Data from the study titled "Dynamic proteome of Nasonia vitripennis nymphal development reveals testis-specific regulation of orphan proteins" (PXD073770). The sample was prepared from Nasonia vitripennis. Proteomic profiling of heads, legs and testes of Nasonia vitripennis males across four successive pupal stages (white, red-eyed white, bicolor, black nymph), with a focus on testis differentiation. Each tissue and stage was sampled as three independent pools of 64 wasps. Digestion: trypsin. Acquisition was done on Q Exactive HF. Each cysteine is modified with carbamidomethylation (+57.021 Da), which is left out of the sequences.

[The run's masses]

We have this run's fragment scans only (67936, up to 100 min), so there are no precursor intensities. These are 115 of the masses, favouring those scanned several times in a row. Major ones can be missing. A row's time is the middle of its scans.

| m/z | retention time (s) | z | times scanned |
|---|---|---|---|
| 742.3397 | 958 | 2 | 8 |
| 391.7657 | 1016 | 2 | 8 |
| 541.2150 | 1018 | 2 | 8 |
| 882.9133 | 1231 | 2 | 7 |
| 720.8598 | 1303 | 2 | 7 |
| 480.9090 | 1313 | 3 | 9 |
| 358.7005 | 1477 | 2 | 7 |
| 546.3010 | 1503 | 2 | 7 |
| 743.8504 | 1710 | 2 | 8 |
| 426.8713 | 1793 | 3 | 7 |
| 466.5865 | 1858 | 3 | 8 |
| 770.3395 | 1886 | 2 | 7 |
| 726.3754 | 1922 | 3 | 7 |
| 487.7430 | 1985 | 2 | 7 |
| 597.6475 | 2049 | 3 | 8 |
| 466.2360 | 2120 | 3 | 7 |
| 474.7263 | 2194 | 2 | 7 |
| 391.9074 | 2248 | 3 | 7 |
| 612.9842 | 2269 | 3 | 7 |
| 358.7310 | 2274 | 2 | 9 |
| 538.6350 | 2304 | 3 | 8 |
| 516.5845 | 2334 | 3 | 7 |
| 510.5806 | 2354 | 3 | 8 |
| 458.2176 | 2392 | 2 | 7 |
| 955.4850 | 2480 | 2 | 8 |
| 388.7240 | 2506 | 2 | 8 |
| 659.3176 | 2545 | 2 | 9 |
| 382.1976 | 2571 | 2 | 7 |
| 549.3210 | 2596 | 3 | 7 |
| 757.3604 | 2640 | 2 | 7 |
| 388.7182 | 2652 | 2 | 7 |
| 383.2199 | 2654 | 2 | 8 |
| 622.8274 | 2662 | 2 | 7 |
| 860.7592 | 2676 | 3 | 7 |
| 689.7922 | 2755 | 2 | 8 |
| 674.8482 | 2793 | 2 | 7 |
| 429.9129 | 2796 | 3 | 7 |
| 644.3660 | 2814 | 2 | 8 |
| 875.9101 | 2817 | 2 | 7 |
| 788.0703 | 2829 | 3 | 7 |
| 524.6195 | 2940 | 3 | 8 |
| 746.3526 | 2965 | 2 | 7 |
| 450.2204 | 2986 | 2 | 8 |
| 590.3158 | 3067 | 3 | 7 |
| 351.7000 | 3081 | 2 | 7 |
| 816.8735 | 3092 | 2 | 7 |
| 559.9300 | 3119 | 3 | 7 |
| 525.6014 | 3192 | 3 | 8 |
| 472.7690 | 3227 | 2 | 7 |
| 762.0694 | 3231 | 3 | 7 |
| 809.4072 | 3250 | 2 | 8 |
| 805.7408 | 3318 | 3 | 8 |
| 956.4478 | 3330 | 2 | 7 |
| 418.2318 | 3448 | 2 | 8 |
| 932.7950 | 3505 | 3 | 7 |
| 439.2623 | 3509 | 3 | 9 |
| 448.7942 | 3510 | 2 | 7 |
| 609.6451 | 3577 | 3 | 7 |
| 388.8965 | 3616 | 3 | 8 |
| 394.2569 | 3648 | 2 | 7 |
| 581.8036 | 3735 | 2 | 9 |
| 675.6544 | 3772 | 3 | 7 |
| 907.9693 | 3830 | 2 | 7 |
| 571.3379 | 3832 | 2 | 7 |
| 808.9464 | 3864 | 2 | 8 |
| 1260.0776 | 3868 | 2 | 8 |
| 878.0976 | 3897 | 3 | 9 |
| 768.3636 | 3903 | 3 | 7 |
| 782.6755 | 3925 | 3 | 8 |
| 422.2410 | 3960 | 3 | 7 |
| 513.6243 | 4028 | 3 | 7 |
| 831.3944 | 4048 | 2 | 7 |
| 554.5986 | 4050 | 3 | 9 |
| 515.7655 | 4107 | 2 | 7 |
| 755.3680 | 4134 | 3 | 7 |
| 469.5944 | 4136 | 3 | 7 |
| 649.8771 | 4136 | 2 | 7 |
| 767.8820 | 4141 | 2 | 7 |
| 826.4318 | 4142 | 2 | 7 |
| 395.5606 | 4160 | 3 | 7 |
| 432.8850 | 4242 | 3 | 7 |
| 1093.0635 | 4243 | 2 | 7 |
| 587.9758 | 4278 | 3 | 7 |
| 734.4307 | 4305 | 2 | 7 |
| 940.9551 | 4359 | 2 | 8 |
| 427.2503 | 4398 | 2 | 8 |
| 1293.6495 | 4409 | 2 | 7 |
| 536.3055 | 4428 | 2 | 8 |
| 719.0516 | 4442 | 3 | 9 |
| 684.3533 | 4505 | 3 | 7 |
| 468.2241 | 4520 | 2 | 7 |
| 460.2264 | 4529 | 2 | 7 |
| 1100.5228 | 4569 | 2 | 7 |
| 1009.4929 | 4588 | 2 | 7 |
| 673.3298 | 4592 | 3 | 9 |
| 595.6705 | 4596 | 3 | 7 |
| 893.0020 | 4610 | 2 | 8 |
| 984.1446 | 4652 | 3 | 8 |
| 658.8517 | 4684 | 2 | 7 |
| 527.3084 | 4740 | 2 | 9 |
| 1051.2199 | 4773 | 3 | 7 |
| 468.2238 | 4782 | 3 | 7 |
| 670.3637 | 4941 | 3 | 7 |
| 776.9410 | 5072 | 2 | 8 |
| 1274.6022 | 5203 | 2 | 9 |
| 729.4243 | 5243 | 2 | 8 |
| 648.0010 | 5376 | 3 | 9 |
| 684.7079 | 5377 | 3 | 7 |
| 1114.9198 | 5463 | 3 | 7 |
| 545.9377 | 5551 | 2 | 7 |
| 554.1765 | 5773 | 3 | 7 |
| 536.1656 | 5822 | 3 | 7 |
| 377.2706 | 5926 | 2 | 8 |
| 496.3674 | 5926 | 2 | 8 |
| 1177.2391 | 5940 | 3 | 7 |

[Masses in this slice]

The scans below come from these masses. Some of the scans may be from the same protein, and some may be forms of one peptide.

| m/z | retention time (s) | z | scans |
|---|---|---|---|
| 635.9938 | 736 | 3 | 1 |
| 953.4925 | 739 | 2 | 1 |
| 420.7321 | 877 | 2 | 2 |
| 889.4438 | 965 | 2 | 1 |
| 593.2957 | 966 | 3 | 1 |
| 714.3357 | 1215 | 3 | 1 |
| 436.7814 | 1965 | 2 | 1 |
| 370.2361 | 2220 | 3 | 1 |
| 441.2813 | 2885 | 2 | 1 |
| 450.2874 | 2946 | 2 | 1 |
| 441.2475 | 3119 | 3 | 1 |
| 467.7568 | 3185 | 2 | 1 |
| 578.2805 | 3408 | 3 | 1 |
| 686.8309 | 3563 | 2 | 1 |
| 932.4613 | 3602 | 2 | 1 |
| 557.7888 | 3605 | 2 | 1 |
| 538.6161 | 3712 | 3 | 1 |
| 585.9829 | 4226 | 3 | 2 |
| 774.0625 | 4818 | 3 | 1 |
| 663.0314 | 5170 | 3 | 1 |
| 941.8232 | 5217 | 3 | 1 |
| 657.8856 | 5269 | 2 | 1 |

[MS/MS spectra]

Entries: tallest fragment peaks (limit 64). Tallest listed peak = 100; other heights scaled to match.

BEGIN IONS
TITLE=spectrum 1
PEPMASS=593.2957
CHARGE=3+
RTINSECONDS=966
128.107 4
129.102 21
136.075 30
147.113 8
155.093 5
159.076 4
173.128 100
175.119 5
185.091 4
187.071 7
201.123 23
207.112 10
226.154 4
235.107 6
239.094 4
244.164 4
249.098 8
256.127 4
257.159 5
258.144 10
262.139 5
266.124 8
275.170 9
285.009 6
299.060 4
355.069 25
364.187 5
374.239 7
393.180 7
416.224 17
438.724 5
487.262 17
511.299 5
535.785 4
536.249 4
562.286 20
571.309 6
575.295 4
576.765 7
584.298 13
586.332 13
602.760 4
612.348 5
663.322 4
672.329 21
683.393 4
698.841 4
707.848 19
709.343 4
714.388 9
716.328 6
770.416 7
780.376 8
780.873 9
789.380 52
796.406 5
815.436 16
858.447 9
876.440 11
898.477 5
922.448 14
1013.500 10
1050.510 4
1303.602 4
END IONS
Peak identities: [(129.102, "y1-H2O"), (136.075, "imm Y"), (147.113, "y1"), (159.076, "internal AS"), (173.128, "a2"), (201.123, "b2"), (207.112, "internal YA-CO"), (235.107, "internal YA"), (257.159, "y2-H2O"), (258.144, "y2-NH3"), (275.170, "y2"), (364.187, "b3"), (374.239, "y3"), (511.299, "y4"), (571.309, "y10++"), (612.348, "y5"), (663.322, "y12-H2O++"), (672.329, "y12++"), (683.393, "y6"), (698.841, "y13-H2O++"), (707.848, "y13++"), (770.416, "y7"), (780.376, "y14-H2O++"), (780.873, "y14-NH3++"), (789.380, "y14++"), (898.477, "y8"), (1013.500, "y9")]
Sequences that fit:
1. SIYASDKDQSATHVQK: 99%
From: AAA+ ATPase domain-containing protein (100121271, A0A7M7G5H3)

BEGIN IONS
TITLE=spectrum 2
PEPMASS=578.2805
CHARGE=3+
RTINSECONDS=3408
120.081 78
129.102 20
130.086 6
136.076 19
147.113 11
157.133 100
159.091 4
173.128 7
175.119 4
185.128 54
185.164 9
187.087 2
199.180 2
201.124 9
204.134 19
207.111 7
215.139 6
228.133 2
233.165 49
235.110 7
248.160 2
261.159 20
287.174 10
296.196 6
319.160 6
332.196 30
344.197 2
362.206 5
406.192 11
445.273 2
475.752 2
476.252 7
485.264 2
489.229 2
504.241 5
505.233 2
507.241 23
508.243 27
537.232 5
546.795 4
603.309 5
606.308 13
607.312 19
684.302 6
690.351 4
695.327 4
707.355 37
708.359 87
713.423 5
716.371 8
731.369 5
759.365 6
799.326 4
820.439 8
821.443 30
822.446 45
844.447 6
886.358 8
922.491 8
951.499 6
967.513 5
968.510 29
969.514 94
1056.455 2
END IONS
Peak identities: [(120.081, "imm F"), (129.102, "y1-H2O"), (130.086, "y1-NH3"), (147.113, "y1"), (248.160, "y2"), (537.232, "y4"), (684.302, "y5"), (695.327, "y12++"), (716.371, "b7-H2O"), (799.326, "y6"), (886.358, "y7"), (1056.455, "y9")]
Sequences that fit:
1. ETLPHVGISDFCETK: 90%
From: DNA-directed RNA polymerase subunit beta (A0A7M7QEI8)

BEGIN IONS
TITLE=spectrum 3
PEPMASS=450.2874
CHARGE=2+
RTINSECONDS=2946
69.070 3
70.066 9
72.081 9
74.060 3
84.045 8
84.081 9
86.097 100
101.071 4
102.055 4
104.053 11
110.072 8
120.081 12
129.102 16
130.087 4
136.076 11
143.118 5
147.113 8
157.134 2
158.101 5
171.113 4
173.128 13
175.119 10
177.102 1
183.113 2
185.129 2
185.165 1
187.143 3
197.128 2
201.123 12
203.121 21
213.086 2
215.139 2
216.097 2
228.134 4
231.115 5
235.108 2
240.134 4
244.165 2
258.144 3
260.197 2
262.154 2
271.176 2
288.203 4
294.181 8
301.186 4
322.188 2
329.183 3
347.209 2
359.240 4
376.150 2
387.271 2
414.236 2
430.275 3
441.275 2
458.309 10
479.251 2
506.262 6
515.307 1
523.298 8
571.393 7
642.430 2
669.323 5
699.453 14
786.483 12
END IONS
Peak identities: [(72.081, "imm V"), (86.097, "imm L/I"), (143.118, "internal AV-CO"), (157.134, "internal AI-CO"), (171.113, "internal AV"), (173.128, "a2"), (175.119, "y1"), (183.113, "b2-H2O"), (185.129, "internal AI"), (201.123, "b2"), (216.097, "internal SGA"), (240.134, "b3-H2O"), (258.144, "b3"), (271.176, "y2-NH3"), (288.203, "y2"), (301.186, "a4"), (329.183, "b4"), (387.271, "y3"), (458.309, "y4"), (571.393, "y5"), (642.430, "y6"), (699.453, "y7"), (786.483, "y8")]
Sequences that fit:
1. ISGAIAVLR: 99%
From: Amino acid transporter (A0A7M7TBP1)

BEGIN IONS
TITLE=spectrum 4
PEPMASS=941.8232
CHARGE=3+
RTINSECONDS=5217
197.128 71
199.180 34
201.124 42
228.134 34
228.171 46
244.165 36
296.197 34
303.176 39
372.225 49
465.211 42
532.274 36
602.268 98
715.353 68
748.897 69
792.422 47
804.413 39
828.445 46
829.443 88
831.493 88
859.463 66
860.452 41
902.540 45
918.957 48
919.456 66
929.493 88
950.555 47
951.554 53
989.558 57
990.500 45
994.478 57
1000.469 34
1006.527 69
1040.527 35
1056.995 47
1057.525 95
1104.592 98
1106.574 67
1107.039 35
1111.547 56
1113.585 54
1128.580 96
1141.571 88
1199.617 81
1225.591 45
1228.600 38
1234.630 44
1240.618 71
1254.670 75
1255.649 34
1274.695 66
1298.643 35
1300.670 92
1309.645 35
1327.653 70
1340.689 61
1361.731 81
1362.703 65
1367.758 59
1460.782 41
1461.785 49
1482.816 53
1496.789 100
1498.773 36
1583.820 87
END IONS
Peak identities: [(197.128, "internal PV"), (201.124, "internal VT"), (228.171, "b2"), (465.211, "y4"), (602.268, "y5"), (715.353, "y6"), (748.897, "y14++"), (792.422, "y15++"), (804.413, "b14-NH3++"), (828.445, "y7"), (929.493, "y8"), (994.478, "b8"), (1040.527, "y9-NH3"), (1111.547, "y10-NH3"), (1128.580, "y10"), (1141.571, "b9"), (1199.617, "y11"), (1240.618, "b10"), (1298.643, "y23++"), (1300.670, "y12"), (1309.645, "b11-H2O"), (1327.653, "b11"), (1362.703, "y24++"), (1496.789, "y14"), (1583.820, "y15")]
Sequences that fit:
1. VKFDIFEDFVSPVTAAQTLLHSACK: 90%
From: Importin N-terminal domain-containing protein (A0A7M7QBI2)

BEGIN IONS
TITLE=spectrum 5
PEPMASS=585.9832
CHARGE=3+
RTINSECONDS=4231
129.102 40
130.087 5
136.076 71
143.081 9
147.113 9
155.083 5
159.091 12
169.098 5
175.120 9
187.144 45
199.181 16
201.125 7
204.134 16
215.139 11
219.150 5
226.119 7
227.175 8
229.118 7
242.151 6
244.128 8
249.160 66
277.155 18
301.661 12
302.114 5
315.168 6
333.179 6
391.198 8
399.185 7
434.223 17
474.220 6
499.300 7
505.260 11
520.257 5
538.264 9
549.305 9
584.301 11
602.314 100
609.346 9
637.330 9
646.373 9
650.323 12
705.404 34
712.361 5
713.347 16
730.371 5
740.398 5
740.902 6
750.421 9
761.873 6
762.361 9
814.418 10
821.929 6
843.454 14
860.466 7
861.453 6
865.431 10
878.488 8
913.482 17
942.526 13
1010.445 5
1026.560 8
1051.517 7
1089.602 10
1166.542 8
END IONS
Peak identities: [(129.102, "y1-H2O"), (130.087, "y1-NH3"), (136.076, "imm Y"), (147.113, "y1"), (169.098, "internal PA"), (204.134, "y2"), (226.119, "internal QP"), (242.151, "internal LQ"), (244.128, "y5-H2O++"), (249.160, "a2"), (277.155, "b2"), (301.661, "y6++"), (315.168, "y3-H2O"), (333.179, "y3"), (391.198, "internal FDK"), (399.185, "internal PATE"), (434.223, "y4"), (505.260, "y5"), (538.264, "internal FDKF"), (584.301, "y6-H2O"), (602.314, "y6"), (609.346, "y11++"), (650.323, "b5-NH3"), (712.361, "y7-H2O"), (713.347, "y7-NH3"), (730.371, "y7"), (740.398, "y13++"), (740.902, "y13++ isotope"), (814.418, "b6"), (821.929, "y14++"), (843.454, "y8"), (913.482, "b7"), (942.526, "y9"), (1026.560, "b8"), (1089.602, "y10")]
Sequences that fit:
1. LYFDKFVLQPATEGK: 99%
From: AAA+ ATPase domain-containing protein (100121271, A0A7M7G5H3)
Probable second peptide in the scan: RTIQFVDWCPTGFK, 3+, precursor 585.63. Ions: b4 499.300, y5 549.305, b7 860.466, y8 1010.445

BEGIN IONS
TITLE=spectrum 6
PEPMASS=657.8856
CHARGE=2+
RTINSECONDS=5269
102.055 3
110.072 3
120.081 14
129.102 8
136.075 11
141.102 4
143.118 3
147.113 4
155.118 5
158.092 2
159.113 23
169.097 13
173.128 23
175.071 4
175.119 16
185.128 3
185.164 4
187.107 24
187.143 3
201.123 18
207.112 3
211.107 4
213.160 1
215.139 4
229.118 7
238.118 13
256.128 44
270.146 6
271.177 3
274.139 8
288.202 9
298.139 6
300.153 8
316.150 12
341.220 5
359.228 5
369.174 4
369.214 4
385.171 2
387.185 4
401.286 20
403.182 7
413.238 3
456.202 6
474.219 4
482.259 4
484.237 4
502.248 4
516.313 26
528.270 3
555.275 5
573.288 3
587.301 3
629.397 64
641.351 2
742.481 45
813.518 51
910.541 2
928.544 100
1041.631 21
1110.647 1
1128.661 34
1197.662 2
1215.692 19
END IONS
Peak identities: [(158.092, "y1-NH3"), (159.113, "a2"), (169.097, "b2-H2O"), (173.128, "internal SL-CO"), (175.071, "internal SS"), (175.119, "y1"), (185.128, "internal AI"), (187.107, "b2"), (201.123, "internal SL"), (229.118, "internal LD"), (256.128, "b3-H2O"), (271.177, "y2-NH3"), (274.139, "b3"), (288.202, "y2"), (298.139, "internal SLD-H2O"), (300.153, "internal LDA"), (316.150, "internal SLD"), (369.214, "b4-H2O"), (387.185, "internal SLDA"), (401.286, "y3"), (403.182, "internal SSLD"), (413.238, "internal LDAI"), (484.237, "b5-H2O"), (502.248, "b5"), (516.313, "y4"), (555.275, "b6-H2O"), (573.288, "b6"), (629.397, "y5"), (742.481, "y6"), (813.518, "y7"), (910.541, "y8-H2O"), (928.544, "y8"), (1041.631, "y9"), (1110.647, "y10-H2O"), (1128.661, "y10"), (1215.692, "y11")]
Sequences that fit:
1. VSSLDAILDIIR: 99%
From: Amino acid transporter (A0A7M7TBP1)

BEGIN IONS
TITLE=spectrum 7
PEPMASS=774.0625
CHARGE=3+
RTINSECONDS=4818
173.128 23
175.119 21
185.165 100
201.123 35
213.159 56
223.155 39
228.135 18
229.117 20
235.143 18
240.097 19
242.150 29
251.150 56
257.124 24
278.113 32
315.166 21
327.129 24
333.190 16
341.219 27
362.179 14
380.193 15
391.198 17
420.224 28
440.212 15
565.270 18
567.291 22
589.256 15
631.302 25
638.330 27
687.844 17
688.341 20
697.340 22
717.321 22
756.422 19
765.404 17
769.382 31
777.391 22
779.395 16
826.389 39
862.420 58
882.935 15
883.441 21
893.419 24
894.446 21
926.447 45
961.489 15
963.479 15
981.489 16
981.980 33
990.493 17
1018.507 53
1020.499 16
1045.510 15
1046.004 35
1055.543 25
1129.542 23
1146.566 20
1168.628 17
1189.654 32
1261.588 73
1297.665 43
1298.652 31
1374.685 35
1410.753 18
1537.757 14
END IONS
Peak identities: [(173.128, "internal SL-CO"), (185.165, "a2"), (201.123, "internal SL"), (213.159, "b2"), (228.135, "internal LN"), (229.117, "internal ID"), (242.150, "internal LQ"), (257.124, "internal QQ"), (278.113, "internal NY"), (315.166, "internal SLN"), (333.190, "y2"), (341.219, "b3"), (391.198, "internal LNY"), (420.224, "y3"), (565.270, "y10-NH3++"), (567.291, "y4"), (631.302, "y11++"), (638.330, "y5"), (687.844, "y12++"), (688.341, "y12++ isotope"), (769.382, "y13++"), (826.389, "y14++"), (862.420, "y7"), (882.935, "y15++"), (883.441, "y15++ isotope"), (926.447, "y16++"), (961.489, "y8"), (981.489, "y17-H2O++"), (981.980, "y17-NH3++"), (990.493, "y17++"), (1018.507, "y9"), (1045.510, "y18-H2O++"), (1046.004, "y18-NH3++"), (1129.542, "y10-NH3"), (1146.566, "y10"), (1261.588, "y11"), (1374.685, "y12"), (1537.757, "y13")]
Sequences that fit:
1. VLQQSLNYIDQGVSHAFSWK: 99%
From: Importin N-terminal domain-containing protein (A0A7M7QBI2)

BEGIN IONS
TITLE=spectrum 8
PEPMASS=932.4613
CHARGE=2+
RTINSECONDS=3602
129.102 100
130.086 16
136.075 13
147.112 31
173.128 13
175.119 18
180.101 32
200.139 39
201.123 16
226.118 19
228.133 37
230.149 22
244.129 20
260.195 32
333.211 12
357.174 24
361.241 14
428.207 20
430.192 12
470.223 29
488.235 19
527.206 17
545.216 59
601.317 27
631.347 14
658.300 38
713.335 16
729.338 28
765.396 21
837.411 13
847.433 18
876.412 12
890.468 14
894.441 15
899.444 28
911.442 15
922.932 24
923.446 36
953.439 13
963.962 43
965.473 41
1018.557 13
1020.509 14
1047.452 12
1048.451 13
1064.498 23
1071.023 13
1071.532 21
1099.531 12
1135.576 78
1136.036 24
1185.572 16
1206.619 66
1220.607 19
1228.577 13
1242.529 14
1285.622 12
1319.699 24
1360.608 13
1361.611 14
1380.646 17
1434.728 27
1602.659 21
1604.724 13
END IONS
Peak identities: [(260.195, "y2"), (357.174, "internal DIAG"), (361.241, "y3"), (430.192, "b4"), (527.206, "b5-H2O"), (545.216, "b5"), (658.300, "b6"), (729.338, "b7"), (765.396, "y7"), (894.441, "y8"), (899.444, "b9"), (923.446, "p-H2O++"), (965.473, "y9"), (1071.532, "a11"), (1099.531, "b11"), (1135.576, "y11"), (1206.619, "y12"), (1319.699, "y13"), (1434.728, "y14"), (1604.724, "b16")]
Sequences that fit:
1. DADKDIAGIAESTSETKI: 99%
From: Amino acid transporter (A0A7M7TBP1)

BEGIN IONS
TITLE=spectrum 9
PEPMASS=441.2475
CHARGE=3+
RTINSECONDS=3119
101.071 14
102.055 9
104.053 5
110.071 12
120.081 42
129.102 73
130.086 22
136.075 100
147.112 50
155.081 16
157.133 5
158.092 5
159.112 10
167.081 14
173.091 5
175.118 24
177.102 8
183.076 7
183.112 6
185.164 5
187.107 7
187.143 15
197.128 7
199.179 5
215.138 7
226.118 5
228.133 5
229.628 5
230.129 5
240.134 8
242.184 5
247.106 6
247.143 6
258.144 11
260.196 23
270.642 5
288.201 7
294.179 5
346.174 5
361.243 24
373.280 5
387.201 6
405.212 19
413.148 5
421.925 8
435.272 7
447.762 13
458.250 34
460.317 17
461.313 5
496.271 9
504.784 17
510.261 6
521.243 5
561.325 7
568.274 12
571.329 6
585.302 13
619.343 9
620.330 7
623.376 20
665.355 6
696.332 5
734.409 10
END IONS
Peak identities: [(102.055, "a1"), (120.081, "imm F"), (129.102, "y1-H2O"), (130.086, "y1-NH3"), (136.075, "imm Y"), (147.112, "y1"), (173.091, "a2"), (183.076, "b2-H2O"), (294.179, "y2"), (447.762, "y7++"), (496.271, "y8-NH3++"), (504.784, "y8++"), (561.325, "y9++")]
Sequences that fit:
1. EALNAIRPYFK: 99%
From: Uncharacterized protein (A0A7M7HBE3)

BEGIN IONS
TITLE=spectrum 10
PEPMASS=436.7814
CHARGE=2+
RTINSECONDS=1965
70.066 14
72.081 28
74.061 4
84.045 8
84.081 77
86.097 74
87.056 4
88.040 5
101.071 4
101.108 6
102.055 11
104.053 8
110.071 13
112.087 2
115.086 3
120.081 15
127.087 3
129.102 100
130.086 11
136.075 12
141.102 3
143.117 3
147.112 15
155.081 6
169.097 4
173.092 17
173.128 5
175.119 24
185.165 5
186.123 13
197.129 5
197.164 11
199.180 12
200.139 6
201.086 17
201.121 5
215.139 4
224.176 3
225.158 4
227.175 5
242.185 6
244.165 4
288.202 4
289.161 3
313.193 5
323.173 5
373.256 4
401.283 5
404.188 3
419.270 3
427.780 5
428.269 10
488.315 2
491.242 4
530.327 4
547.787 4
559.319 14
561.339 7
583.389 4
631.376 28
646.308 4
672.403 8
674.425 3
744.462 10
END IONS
Peak identities: [(74.061, "imm T"), (84.045, "imm E-H2O"), (84.081, "imm K-NH3"), (86.097, "imm L/I"), (101.108, "a1"), (102.055, "imm E"), (112.087, "imm R-NH3"), (175.119, "y1"), (224.176, "b2-H2O"), (225.158, "b2-NH3"), (242.185, "b2"), (288.202, "y2"), (401.283, "y3"), (427.780, "p-H2O++"), (428.269, "p-NH3++"), (530.327, "y4"), (631.376, "y5"), (744.462, "y6")]
Sequences that fit:
1. KLTELLR: 99%
From: Importin N-terminal domain-containing protein (A0A7M7QBI2)

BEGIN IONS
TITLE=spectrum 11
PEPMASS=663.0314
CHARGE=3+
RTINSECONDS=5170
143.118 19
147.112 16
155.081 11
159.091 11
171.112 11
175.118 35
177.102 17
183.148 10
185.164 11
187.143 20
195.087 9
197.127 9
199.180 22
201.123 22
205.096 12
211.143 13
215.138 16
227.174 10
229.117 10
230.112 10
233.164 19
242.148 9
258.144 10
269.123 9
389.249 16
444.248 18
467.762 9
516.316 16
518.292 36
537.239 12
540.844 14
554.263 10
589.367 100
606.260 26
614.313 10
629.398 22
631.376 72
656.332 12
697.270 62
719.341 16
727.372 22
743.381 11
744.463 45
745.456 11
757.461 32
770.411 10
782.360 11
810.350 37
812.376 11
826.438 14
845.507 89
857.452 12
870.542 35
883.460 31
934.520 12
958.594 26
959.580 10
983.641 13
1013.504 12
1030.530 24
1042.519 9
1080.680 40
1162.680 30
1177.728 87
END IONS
Peak identities: [(175.118, "y1"), (195.087, "b2"), (269.123, "b5++"), (516.316, "y4"), (537.239, "b5"), (540.844, "y9++"), (589.367, "y10++"), (629.398, "y5"), (697.270, "b6"), (727.372, "b13-H2O++"), (757.461, "y6"), (782.360, "a7"), (810.350, "b7"), (870.542, "y7"), (983.641, "y8"), (1080.680, "y9"), (1177.728, "y10")]
Sequences that fit:
1. GHIDNCIPPLIQLVLER: 99%
From: Importin N-terminal domain-containing protein (A0A7M7QBI2)

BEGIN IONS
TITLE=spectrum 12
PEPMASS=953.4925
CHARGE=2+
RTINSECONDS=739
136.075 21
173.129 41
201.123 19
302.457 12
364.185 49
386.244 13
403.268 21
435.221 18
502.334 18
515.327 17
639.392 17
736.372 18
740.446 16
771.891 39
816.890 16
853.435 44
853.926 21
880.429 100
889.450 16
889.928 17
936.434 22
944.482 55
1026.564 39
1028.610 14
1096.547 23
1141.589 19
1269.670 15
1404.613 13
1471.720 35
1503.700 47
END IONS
Against scan 1, the neutral mass is about 128.11 Da heavier. Shared peaks include that scan's b2 and b3. Moved by the same mass: that scan's y2 to 403.268 (y3 here), y3 to 502.334 (y4 here), y4 to 639.392 (y5 here), y5 to 740.446 (y6 here), y8 to 1026.564 (y9 here).
Peak identities: [(136.075, "imm Y"), (173.129, "a2"), (201.123, "b2"), (364.185, "b3"), (386.244, "y3-NH3"), (403.268, "y3"), (435.221, "b4"), (502.334, "y4"), (639.392, "y5"), (736.372, "y13++"), (740.446, "y6"), (771.891, "y14++"), (853.435, "y15++"), (880.429, "b16++"), (944.482, "p-H2O++"), (1026.564, "y9"), (1141.589, "y10"), (1269.670, "y11"), (1404.613, "b13"), (1471.720, "y13"), (1503.700, "b14")]
Sequences that fit:
1. SIYASDKDQSATHVQKK: 90%
From: AAA+ ATPase domain-containing protein (100121271, A0A7M7G5H3)

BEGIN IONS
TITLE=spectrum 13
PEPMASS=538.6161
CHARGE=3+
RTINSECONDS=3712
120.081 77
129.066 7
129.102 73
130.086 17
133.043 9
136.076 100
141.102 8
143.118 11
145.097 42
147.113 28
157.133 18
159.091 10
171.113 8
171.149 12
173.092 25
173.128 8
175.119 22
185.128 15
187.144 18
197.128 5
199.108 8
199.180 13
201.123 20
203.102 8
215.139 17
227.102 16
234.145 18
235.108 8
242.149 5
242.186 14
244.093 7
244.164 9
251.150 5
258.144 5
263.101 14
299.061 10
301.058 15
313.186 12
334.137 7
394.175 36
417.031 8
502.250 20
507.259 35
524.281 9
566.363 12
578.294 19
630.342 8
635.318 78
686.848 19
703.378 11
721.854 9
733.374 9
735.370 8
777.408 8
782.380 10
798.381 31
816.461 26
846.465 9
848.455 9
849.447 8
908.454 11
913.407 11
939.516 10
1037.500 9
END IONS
Peak identities: [(120.081, "imm F"), (129.066, "internal GA"), (129.102, "y1-H2O"), (130.086, "y1-NH3"), (133.043, "imm C(cam)"), (136.076, "imm Y"), (147.113, "y1"), (157.133, "internal LA-CO"), (185.128, "internal LA"), (234.145, "y2"), (235.108, "internal FD-CO"), (242.149, "internal GAL"), (242.186, "b2"), (263.101, "internal FD"), (313.186, "internal LAQ"), (394.175, "y3"), (507.259, "y4"), (578.294, "y5"), (635.318, "y6"), (798.381, "y7"), (816.461, "b7"), (913.407, "y8")]
Sequences that fit:
1. LKLAQFDYGALCSK: 99%
From: AAA+ ATPase domain-containing protein (100121271, A0A7M7G5H3)

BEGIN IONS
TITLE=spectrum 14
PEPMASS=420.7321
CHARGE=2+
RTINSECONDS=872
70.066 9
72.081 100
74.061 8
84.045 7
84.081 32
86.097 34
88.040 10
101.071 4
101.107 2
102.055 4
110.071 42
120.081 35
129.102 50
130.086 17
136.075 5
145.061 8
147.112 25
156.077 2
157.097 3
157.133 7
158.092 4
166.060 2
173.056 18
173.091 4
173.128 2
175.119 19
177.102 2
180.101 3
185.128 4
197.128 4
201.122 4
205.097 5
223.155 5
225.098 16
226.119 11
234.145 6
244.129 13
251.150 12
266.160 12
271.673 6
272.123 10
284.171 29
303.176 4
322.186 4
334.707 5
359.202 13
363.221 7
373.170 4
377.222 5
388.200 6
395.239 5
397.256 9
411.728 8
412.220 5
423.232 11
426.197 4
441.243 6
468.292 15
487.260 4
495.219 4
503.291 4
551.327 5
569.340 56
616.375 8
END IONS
Peak identities: [(72.081, "imm V"), (74.061, "imm T"), (84.081, "imm K-NH3"), (86.097, "imm L/I"), (88.040, "a1"), (101.107, "imm K"), (110.071, "imm H"), (129.102, "y1-H2O"), (130.086, "y1-NH3"), (145.061, "a2"), (147.112, "y1"), (157.097, "internal GV"), (157.133, "internal AI-CO"), (173.056, "b2"), (173.091, "internal TA"), (173.128, "internal VT-CO"), (185.128, "internal AI"), (201.122, "internal VT"), (223.155, "internal IH-CO"), (244.129, "a3"), (251.150, "internal IH"), (266.160, "y2-H2O"), (272.123, "b3"), (284.171, "y2"), (322.186, "internal AIH"), (334.707, "y6++"), (363.221, "y7++"), (373.170, "b4"), (397.256, "y3"), (411.728, "p-H2O++"), (412.220, "p-NH3++"), (423.232, "internal TAIH"), (426.197, "b5-H2O"), (468.292, "y4"), (551.327, "y5-H2O"), (569.340, "y5")]
Sequences that fit:
1. DGVTAIHK: 99%
From: AAA+ ATPase domain-containing protein (100121271, A0A7M7G5H3)

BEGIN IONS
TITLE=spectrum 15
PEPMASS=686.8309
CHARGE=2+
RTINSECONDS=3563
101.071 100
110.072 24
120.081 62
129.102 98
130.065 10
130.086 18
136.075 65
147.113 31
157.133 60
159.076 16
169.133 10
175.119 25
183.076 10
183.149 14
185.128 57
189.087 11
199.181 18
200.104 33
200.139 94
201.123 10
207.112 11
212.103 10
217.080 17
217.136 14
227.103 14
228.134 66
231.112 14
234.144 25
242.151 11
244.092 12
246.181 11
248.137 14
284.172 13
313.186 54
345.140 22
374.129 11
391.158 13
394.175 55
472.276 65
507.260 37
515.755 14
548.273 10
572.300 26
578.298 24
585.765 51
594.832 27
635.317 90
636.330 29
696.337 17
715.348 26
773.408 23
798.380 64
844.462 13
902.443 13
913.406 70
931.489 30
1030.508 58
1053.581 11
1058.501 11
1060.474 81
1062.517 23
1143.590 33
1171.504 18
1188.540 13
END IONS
Compared with scan 13, the neutral mass is about 241.18 Da lighter. Recurring here: scan 13's y1, y2, y3, y4, y5, y6, y7 and y8.
Peak identities: [(101.071, "imm Q"), (120.081, "imm F"), (129.102, "y1-H2O"), (130.086, "y1-NH3"), (136.075, "imm Y"), (147.113, "y1"), (157.133, "a2"), (185.128, "b2"), (200.104, "internal AQ"), (234.144, "y2"), (242.151, "internal GAL"), (313.186, "b3"), (391.158, "internal QFD"), (394.175, "y3"), (507.260, "y4"), (578.298, "y5"), (585.765, "y10-H2O++"), (635.317, "y6"), (798.380, "y7"), (913.406, "y8"), (1060.474, "y9"), (1171.504, "y10-NH3"), (1188.540, "y10")]
Sequences that fit:
1. LAQFDYGALCSK: 99%
From: AAA+ ATPase domain-containing protein (100121271, A0A7M7G5H3)

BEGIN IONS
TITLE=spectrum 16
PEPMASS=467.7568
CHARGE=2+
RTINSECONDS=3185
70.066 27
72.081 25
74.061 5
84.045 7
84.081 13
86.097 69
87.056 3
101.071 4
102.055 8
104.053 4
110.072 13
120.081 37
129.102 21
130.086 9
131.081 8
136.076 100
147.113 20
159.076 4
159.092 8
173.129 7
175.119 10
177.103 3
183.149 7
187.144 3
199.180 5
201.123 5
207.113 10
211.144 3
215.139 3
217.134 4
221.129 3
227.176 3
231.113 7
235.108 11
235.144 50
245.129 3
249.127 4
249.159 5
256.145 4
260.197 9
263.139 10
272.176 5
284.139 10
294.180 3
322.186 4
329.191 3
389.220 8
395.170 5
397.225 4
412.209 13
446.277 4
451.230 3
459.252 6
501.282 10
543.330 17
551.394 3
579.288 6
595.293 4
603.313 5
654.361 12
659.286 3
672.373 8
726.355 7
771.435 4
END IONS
Peak identities: [(70.066, "imm P"), (72.081, "imm V"), (84.045, "imm E-H2O"), (84.081, "imm K-NH3"), (86.097, "imm L/I"), (102.055, "imm E"), (129.102, "y1-H2O"), (130.086, "y1-NH3"), (136.076, "imm Y"), (147.113, "y1"), (159.092, "imm W"), (235.144, "a2"), (245.129, "b2-H2O"), (256.145, "internal PW-CO"), (260.197, "y2"), (263.139, "b2"), (284.139, "internal PW"), (397.225, "internal PWI"), (446.277, "y3"), (543.330, "y4"), (654.361, "y5-H2O"), (672.373, "y5"), (771.435, "y6")]
Sequences that fit:
1. YVEPWIK: 99%
From: Importin N-terminal domain-containing protein (A0A7M7QBI2)

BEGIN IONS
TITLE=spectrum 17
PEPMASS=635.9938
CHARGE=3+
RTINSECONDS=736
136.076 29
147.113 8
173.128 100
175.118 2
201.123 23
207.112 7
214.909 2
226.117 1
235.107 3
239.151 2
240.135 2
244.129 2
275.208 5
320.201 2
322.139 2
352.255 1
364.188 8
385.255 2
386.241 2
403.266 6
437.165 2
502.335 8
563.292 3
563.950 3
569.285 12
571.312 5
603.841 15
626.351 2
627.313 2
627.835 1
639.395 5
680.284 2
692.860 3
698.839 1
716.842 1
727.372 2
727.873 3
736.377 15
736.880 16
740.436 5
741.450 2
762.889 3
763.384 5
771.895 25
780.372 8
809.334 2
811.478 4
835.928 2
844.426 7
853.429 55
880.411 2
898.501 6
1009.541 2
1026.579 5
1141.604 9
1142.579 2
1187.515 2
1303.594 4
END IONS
The same neutral mass as scan 12, in a different charge state and at about the same time. Shared peaks include scan 12's y4, y5, y6, y9, y10, y13++, y14++ and y15++.
Peak identities: [(136.076, "imm Y"), (147.113, "y1"), (173.128, "a2"), (201.123, "b2"), (207.112, "internal YA-CO"), (235.107, "internal YA"), (244.129, "internal DK"), (275.208, "y2"), (320.201, "y5++"), (322.139, "internal YAS"), (364.188, "b3"), (385.255, "y3-H2O"), (386.241, "y3-NH3"), (403.266, "y3"), (437.165, "internal YASD"), (502.335, "y4"), (569.285, "y15+++"), (626.351, "y11-H2O++"), (639.395, "y5"), (692.860, "y12++"), (727.372, "y13-H2O++"), (727.873, "y13-NH3++"), (736.377, "y13++"), (736.880, "y13++ isotope"), (740.436, "y6"), (762.889, "y14-H2O++"), (763.384, "y14-NH3++"), (771.895, "y14++"), (811.478, "y7"), (844.426, "y15-H2O++"), (853.429, "y15++"), (880.411, "b8"), (898.501, "y8"), (1009.541, "y9-NH3"), (1026.579, "y9"), (1141.604, "y10")]
Sequences that fit:
1. SIYASDKDQSATHVQKK: 99%
From: AAA+ ATPase domain-containing protein (100121271, A0A7M7G5H3)

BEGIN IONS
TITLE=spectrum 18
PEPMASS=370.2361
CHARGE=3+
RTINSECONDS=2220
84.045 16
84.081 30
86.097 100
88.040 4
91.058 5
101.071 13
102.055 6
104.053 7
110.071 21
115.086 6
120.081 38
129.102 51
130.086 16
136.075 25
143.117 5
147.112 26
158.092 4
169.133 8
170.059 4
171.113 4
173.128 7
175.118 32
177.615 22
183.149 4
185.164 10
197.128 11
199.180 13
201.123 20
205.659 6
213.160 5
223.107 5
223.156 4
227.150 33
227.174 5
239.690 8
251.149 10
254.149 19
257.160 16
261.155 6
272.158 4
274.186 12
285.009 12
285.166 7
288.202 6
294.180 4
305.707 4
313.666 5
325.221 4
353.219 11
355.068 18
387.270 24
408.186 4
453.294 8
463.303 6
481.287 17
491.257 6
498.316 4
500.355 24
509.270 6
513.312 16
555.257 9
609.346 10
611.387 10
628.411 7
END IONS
Peak identities: [(84.045, "imm Q-NH3"), (86.097, "imm L/I"), (101.071, "imm Q"), (158.092, "y1-NH3"), (175.118, "y1"), (254.149, "internal GPV"), (257.160, "y2-NH3"), (274.186, "y2"), (285.166, "b3"), (387.270, "y3"), (453.294, "a5"), (481.287, "b5"), (500.355, "y4"), (609.346, "b6"), (611.387, "y5-NH3"), (628.411, "y5")]
Sequences that fit:
1. ARGPVQILVR: 99%
From: DNA-directed RNA polymerase subunit beta (A0A7M7QEI8)

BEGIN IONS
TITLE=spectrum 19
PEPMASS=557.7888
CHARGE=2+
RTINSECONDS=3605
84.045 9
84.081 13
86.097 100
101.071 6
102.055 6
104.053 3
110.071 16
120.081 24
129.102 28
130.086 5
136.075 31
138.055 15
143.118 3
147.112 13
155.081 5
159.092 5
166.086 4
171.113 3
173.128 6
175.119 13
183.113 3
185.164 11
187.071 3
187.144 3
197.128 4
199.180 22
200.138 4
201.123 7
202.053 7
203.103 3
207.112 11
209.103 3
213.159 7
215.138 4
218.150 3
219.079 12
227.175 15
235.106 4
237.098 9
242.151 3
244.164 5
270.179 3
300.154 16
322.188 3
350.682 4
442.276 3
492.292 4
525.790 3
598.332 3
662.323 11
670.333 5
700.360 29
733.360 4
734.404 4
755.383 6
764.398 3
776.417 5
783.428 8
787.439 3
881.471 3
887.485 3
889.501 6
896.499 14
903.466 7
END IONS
Peak identities: [(86.097, "imm L/I"), (104.053, "imm M"), (120.081, "imm F"), (136.075, "imm Y"), (155.081, "b2-CH4SO"), (175.119, "y1"), (219.079, "b2"), (525.790, "p-CH4SO++"), (598.332, "y4"), (896.499, "y7")]
Sequences that fit:
1. AM[Oxidation]LNAFLYR: 99%
From: AAA+ ATPase domain-containing protein (100121271, A0A7M7G5H3)
Probable second peptide in the scan: VLGLAPGGEFR, 2+, precursor 558.31. Ions: b2 213.159, b3 270.179, y2 322.188, y6 662.323, y7 733.360, y9 903.466

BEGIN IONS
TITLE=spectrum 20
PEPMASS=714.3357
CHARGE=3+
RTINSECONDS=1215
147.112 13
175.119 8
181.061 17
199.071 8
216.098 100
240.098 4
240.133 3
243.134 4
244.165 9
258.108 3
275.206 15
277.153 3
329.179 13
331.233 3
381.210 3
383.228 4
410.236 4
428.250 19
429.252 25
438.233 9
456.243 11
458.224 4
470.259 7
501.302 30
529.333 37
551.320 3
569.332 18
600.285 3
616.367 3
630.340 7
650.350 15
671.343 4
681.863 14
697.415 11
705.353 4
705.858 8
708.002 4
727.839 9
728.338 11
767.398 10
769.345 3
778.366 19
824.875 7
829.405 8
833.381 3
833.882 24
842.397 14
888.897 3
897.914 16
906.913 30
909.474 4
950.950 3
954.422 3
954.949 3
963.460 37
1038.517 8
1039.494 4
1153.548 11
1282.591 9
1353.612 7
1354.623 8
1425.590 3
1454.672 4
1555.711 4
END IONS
Peak identities: [(147.112, "y1"), (199.071, "b2-NH3"), (216.098, "b2"), (240.098, "internal EQ-H2O"), (243.134, "internal IE"), (258.108, "internal EQ"), (275.206, "y2"), (329.179, "b3"), (458.224, "b4"), (501.302, "y4"), (630.340, "y5"), (727.839, "y13++"), (728.338, "y13++ isotope"), (767.398, "y6"), (769.345, "y14-H2O++"), (778.366, "y14++"), (833.381, "y15-H2O++"), (833.882, "y15-NH3++"), (842.397, "y15++"), (897.914, "y16-H2O++"), (906.913, "y16++"), (909.474, "y8"), (954.949, "y17-NH3++"), (963.460, "y17++"), (1038.517, "y9"), (1153.548, "y10"), (1282.591, "y11"), (1353.612, "y12"), (1354.623, "y12 isotope"), (1454.672, "y13"), (1555.711, "y14")]
Sequences that fit:
1. SQIEQTTAEDEAAHEPEKK: 99%
From: Amino acid transporter (A0A7M7TBP1)

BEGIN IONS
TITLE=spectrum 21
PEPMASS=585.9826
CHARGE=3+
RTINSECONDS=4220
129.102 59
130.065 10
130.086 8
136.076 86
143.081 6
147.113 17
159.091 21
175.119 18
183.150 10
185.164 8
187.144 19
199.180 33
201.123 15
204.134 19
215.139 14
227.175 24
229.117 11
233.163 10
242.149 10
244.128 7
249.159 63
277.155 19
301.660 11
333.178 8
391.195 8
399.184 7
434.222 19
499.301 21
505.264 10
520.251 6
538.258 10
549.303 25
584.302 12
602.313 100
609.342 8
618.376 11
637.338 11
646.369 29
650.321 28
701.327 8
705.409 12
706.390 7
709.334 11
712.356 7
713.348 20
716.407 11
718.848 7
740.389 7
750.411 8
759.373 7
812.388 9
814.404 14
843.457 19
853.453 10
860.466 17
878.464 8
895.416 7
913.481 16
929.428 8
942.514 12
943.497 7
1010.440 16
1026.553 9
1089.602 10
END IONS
Same precursor as scan 5 and at about the same time. The peaks in common include that scan's y5, y6, y6++, y8, y9, y10, y11++ and y13++.
Peak identities: [(129.102, "y1-H2O"), (130.086, "y1-NH3"), (136.076, "imm Y"), (147.113, "y1"), (204.134, "y2"), (242.149, "internal LQ"), (244.128, "y5-H2O++"), (249.159, "a2"), (277.155, "b2"), (301.660, "y6++"), (333.178, "y3"), (391.195, "internal FDK"), (399.184, "internal PATE"), (434.222, "y4"), (505.264, "y5"), (584.302, "y6-H2O"), (602.313, "y6"), (609.342, "y11++"), (650.321, "b5-NH3"), (712.356, "y7-H2O"), (713.348, "y7-NH3"), (740.389, "y13++"), (814.404, "b6"), (843.457, "y8"), (878.464, "p++"), (913.481, "b7"), (942.514, "y9"), (1026.553, "b8"), (1089.602, "y10")]
Sequences that fit:
1. LYFDKFVLQPATEGK: 99%
From: AAA+ ATPase domain-containing protein (100121271, A0A7M7G5H3)
Probable second peptide in the scan: RTIQFVDWCPTGFK, 3+, precursor 585.63. Ions: b4 499.301, y5 549.303, b5 646.369, y6 709.334, b7 860.466, y7 895.416, y8 1010.440

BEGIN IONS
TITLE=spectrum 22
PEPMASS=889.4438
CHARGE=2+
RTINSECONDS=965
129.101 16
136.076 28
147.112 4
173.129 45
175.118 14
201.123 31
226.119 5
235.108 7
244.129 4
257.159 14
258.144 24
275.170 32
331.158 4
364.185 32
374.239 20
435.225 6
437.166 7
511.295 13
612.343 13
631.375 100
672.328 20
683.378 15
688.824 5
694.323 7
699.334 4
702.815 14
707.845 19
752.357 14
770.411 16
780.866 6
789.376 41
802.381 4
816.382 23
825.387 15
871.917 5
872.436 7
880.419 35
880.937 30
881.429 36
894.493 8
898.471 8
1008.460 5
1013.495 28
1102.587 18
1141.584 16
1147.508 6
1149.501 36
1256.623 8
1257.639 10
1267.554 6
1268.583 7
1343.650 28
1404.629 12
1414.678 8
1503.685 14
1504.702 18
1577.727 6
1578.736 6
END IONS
The same neutral mass as scan 1, in a different charge state and at about the same time. Recurring here: that scan's y5, y6, y7, y8, y9, y12++, y13++ and y14++.
Peak identities: [(129.101, "y1-H2O"), (136.076, "imm Y"), (147.112, "y1"), (173.129, "a2"), (201.123, "b2"), (235.108, "internal YA"), (244.129, "internal DK"), (257.159, "y2-H2O"), (258.144, "y2-NH3"), (275.170, "y2"), (331.158, "internal SDK"), (364.185, "b3"), (374.239, "y3"), (435.225, "b4"), (437.166, "internal YASD"), (511.295, "y4"), (612.343, "y5"), (672.328, "y12++"), (683.378, "y6"), (699.334, "y13-NH3++"), (702.815, "b13++"), (707.845, "y13++"), (752.357, "b14++"), (770.411, "y7"), (780.866, "y14-NH3++"), (789.376, "y14++"), (816.382, "b15++"), (880.419, "p-H2O++"), (881.429, "y8-NH3"), (898.471, "y8"), (1008.460, "b9"), (1013.495, "y9"), (1141.584, "y10"), (1149.501, "b11-NH3"), (1256.623, "y11"), (1267.554, "b12"), (1343.650, "y12"), (1404.629, "b13"), (1414.678, "y13"), (1503.685, "b14"), (1577.727, "y14"), (1578.736, "y14 isotope")]
Sequences that fit:
1. SIYASDKDQSATHVQK: 99%
From: AAA+ ATPase domain-containing protein (100121271, A0A7M7G5H3)

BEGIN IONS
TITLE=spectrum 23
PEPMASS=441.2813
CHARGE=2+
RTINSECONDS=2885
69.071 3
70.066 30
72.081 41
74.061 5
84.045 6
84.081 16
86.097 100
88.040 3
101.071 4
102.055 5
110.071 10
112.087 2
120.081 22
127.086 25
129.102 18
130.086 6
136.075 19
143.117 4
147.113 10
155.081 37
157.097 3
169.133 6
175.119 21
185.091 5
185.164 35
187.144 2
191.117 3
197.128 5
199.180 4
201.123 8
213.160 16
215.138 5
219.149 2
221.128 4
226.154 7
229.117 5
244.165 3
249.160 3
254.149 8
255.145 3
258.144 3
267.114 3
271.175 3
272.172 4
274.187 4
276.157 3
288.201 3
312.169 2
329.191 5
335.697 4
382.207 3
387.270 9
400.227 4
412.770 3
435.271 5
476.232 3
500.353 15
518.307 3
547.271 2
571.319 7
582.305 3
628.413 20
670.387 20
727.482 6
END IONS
Against scan 18, this peptide measures about 227.14 Da lighter. Recurring here: that scan's y1, y2, y3, y4 and y5. Moved by the same mass: that scan's b5 to 254.149 (b3 here), b6 to 382.207 (b4 here).
Peak identities: [(70.066, "imm P"), (72.081, "imm V"), (84.045, "imm Q-NH3"), (86.097, "imm L/I"), (101.071, "imm Q"), (112.087, "imm R-NH3"), (127.086, "a2"), (155.081, "b2"), (169.133, "internal PV-CO"), (175.119, "y1"), (185.164, "internal LV-CO"), (197.128, "internal PV"), (213.160, "internal LV"), (226.154, "a3"), (254.149, "b3"), (274.187, "y2"), (382.207, "b4"), (387.270, "y3"), (412.770, "y7++"), (500.353, "y4"), (628.413, "y5"), (727.482, "y6")]
Sequences that fit:
1. GPVQILVR: 99%
From: DNA-directed RNA polymerase subunit beta (A0A7M7QEI8)

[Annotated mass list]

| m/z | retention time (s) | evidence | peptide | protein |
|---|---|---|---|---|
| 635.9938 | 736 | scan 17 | SIYASDKDQSATHVQKK | AAA+ ATPase domain-containing protein (A0A7M7G5H3) |
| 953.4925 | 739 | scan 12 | SIYASDKDQSATHVQKK | AAA+ ATPase domain-containing protein (A0A7M7G5H3) |
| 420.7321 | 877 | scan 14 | DGVTAIHK | AAA+ ATPase domain-containing protein (A0A7M7G5H3) |
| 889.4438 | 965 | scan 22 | SIYASDKDQSATHVQK | AAA+ ATPase domain-containing protein (A0A7M7G5H3) |
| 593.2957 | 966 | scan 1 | SIYASDKDQSATHVQK | AAA+ ATPase domain-containing protein (A0A7M7G5H3) |
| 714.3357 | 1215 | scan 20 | SQIEQTTAEDEAAHEPEKK | Amino acid transporter (A0A7M7TBP1) |
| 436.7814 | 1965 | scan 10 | KLTELLR | Importin N-terminal domain-containing protein (A0A7M7QBI2) |
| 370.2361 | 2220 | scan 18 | ARGPVQILVR | DNA-directed RNA polymerase subunit beta (A0A7M7QEI8) |
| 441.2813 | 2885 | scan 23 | GPVQILVR | DNA-directed RNA polymerase subunit beta (A0A7M7QEI8) |
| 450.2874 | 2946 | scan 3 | ISGAIAVLR | Amino acid transporter (A0A7M7TBP1) |
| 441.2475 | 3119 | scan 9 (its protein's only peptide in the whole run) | EALNAIRPYFK | Uncharacterized protein (A0A7M7HBE3) (rests on one peptide) |
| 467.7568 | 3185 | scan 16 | YVEPWIK | Importin N-terminal domain-containing protein (A0A7M7QBI2) |
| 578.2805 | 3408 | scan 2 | ETLPHVGISDFCETK | DNA-directed RNA polymerase subunit beta (A0A7M7QEI8) |
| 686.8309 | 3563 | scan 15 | LAQFDYGALCSK | AAA+ ATPase domain-containing protein (A0A7M7G5H3) |
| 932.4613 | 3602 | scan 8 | DADKDIAGIAESTSETKI | Amino acid transporter (A0A7M7TBP1) |
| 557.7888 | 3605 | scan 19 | AM[Oxidation]LNAFLYR | AAA+ ATPase domain-containing protein (A0A7M7G5H3) |
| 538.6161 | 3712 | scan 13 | LKLAQFDYGALCSK | AAA+ ATPase domain-containing protein (A0A7M7G5H3) |
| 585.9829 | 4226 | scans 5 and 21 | LYFDKFVLQPATEGK | AAA+ ATPase domain-containing protein (A0A7M7G5H3) |
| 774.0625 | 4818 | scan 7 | VLQQSLNYIDQGVSHAFSWK | Importin N-terminal domain-containing protein (A0A7M7QBI2) |
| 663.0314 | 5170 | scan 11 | GHIDNCIPPLIQLVLER | Importin N-terminal domain-containing protein (A0A7M7QBI2) |
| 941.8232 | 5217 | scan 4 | VKFDIFEDFVSPVTAAQTLLHSACK | Importin N-terminal domain-containing protein (A0A7M7QBI2) |
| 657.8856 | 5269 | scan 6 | VSSLDAILDIIR | Amino acid transporter (A0A7M7TBP1) |

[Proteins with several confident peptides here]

- Scans 1, 5, 12, 13, 14, 15, 17, 19, 21 and 22: 7 peptides of AAA+ ATPase domain-containing protein (100121271, A0A7M7G5H3). These scans cover residues 390-397, 434-442, 490-504, 507-520 and 585-601 of its 621 residues.
- Scans 2, 18 and 23: 3 peptides of DNA-directed RNA polymerase subunit beta (A0A7M7QEI8). These scans cover residues 345-359 and 1063-1072 of its 1174 residues.
- Scans 3, 6, 8 and 20: 4 peptides of Amino acid transporter (A0A7M7TBP1). These scans cover residues 7-15, 27-45, 188-199 and 544-561 of its 561 residues.
- Scans 4, 7, 10, 11 and 16: 5 peptides of Importin N-terminal domain-containing protein (A0A7M7QBI2). These scans cover residues 57-63, 374-393, 431-455, 587-593 and 801-817 of its 1105 residues.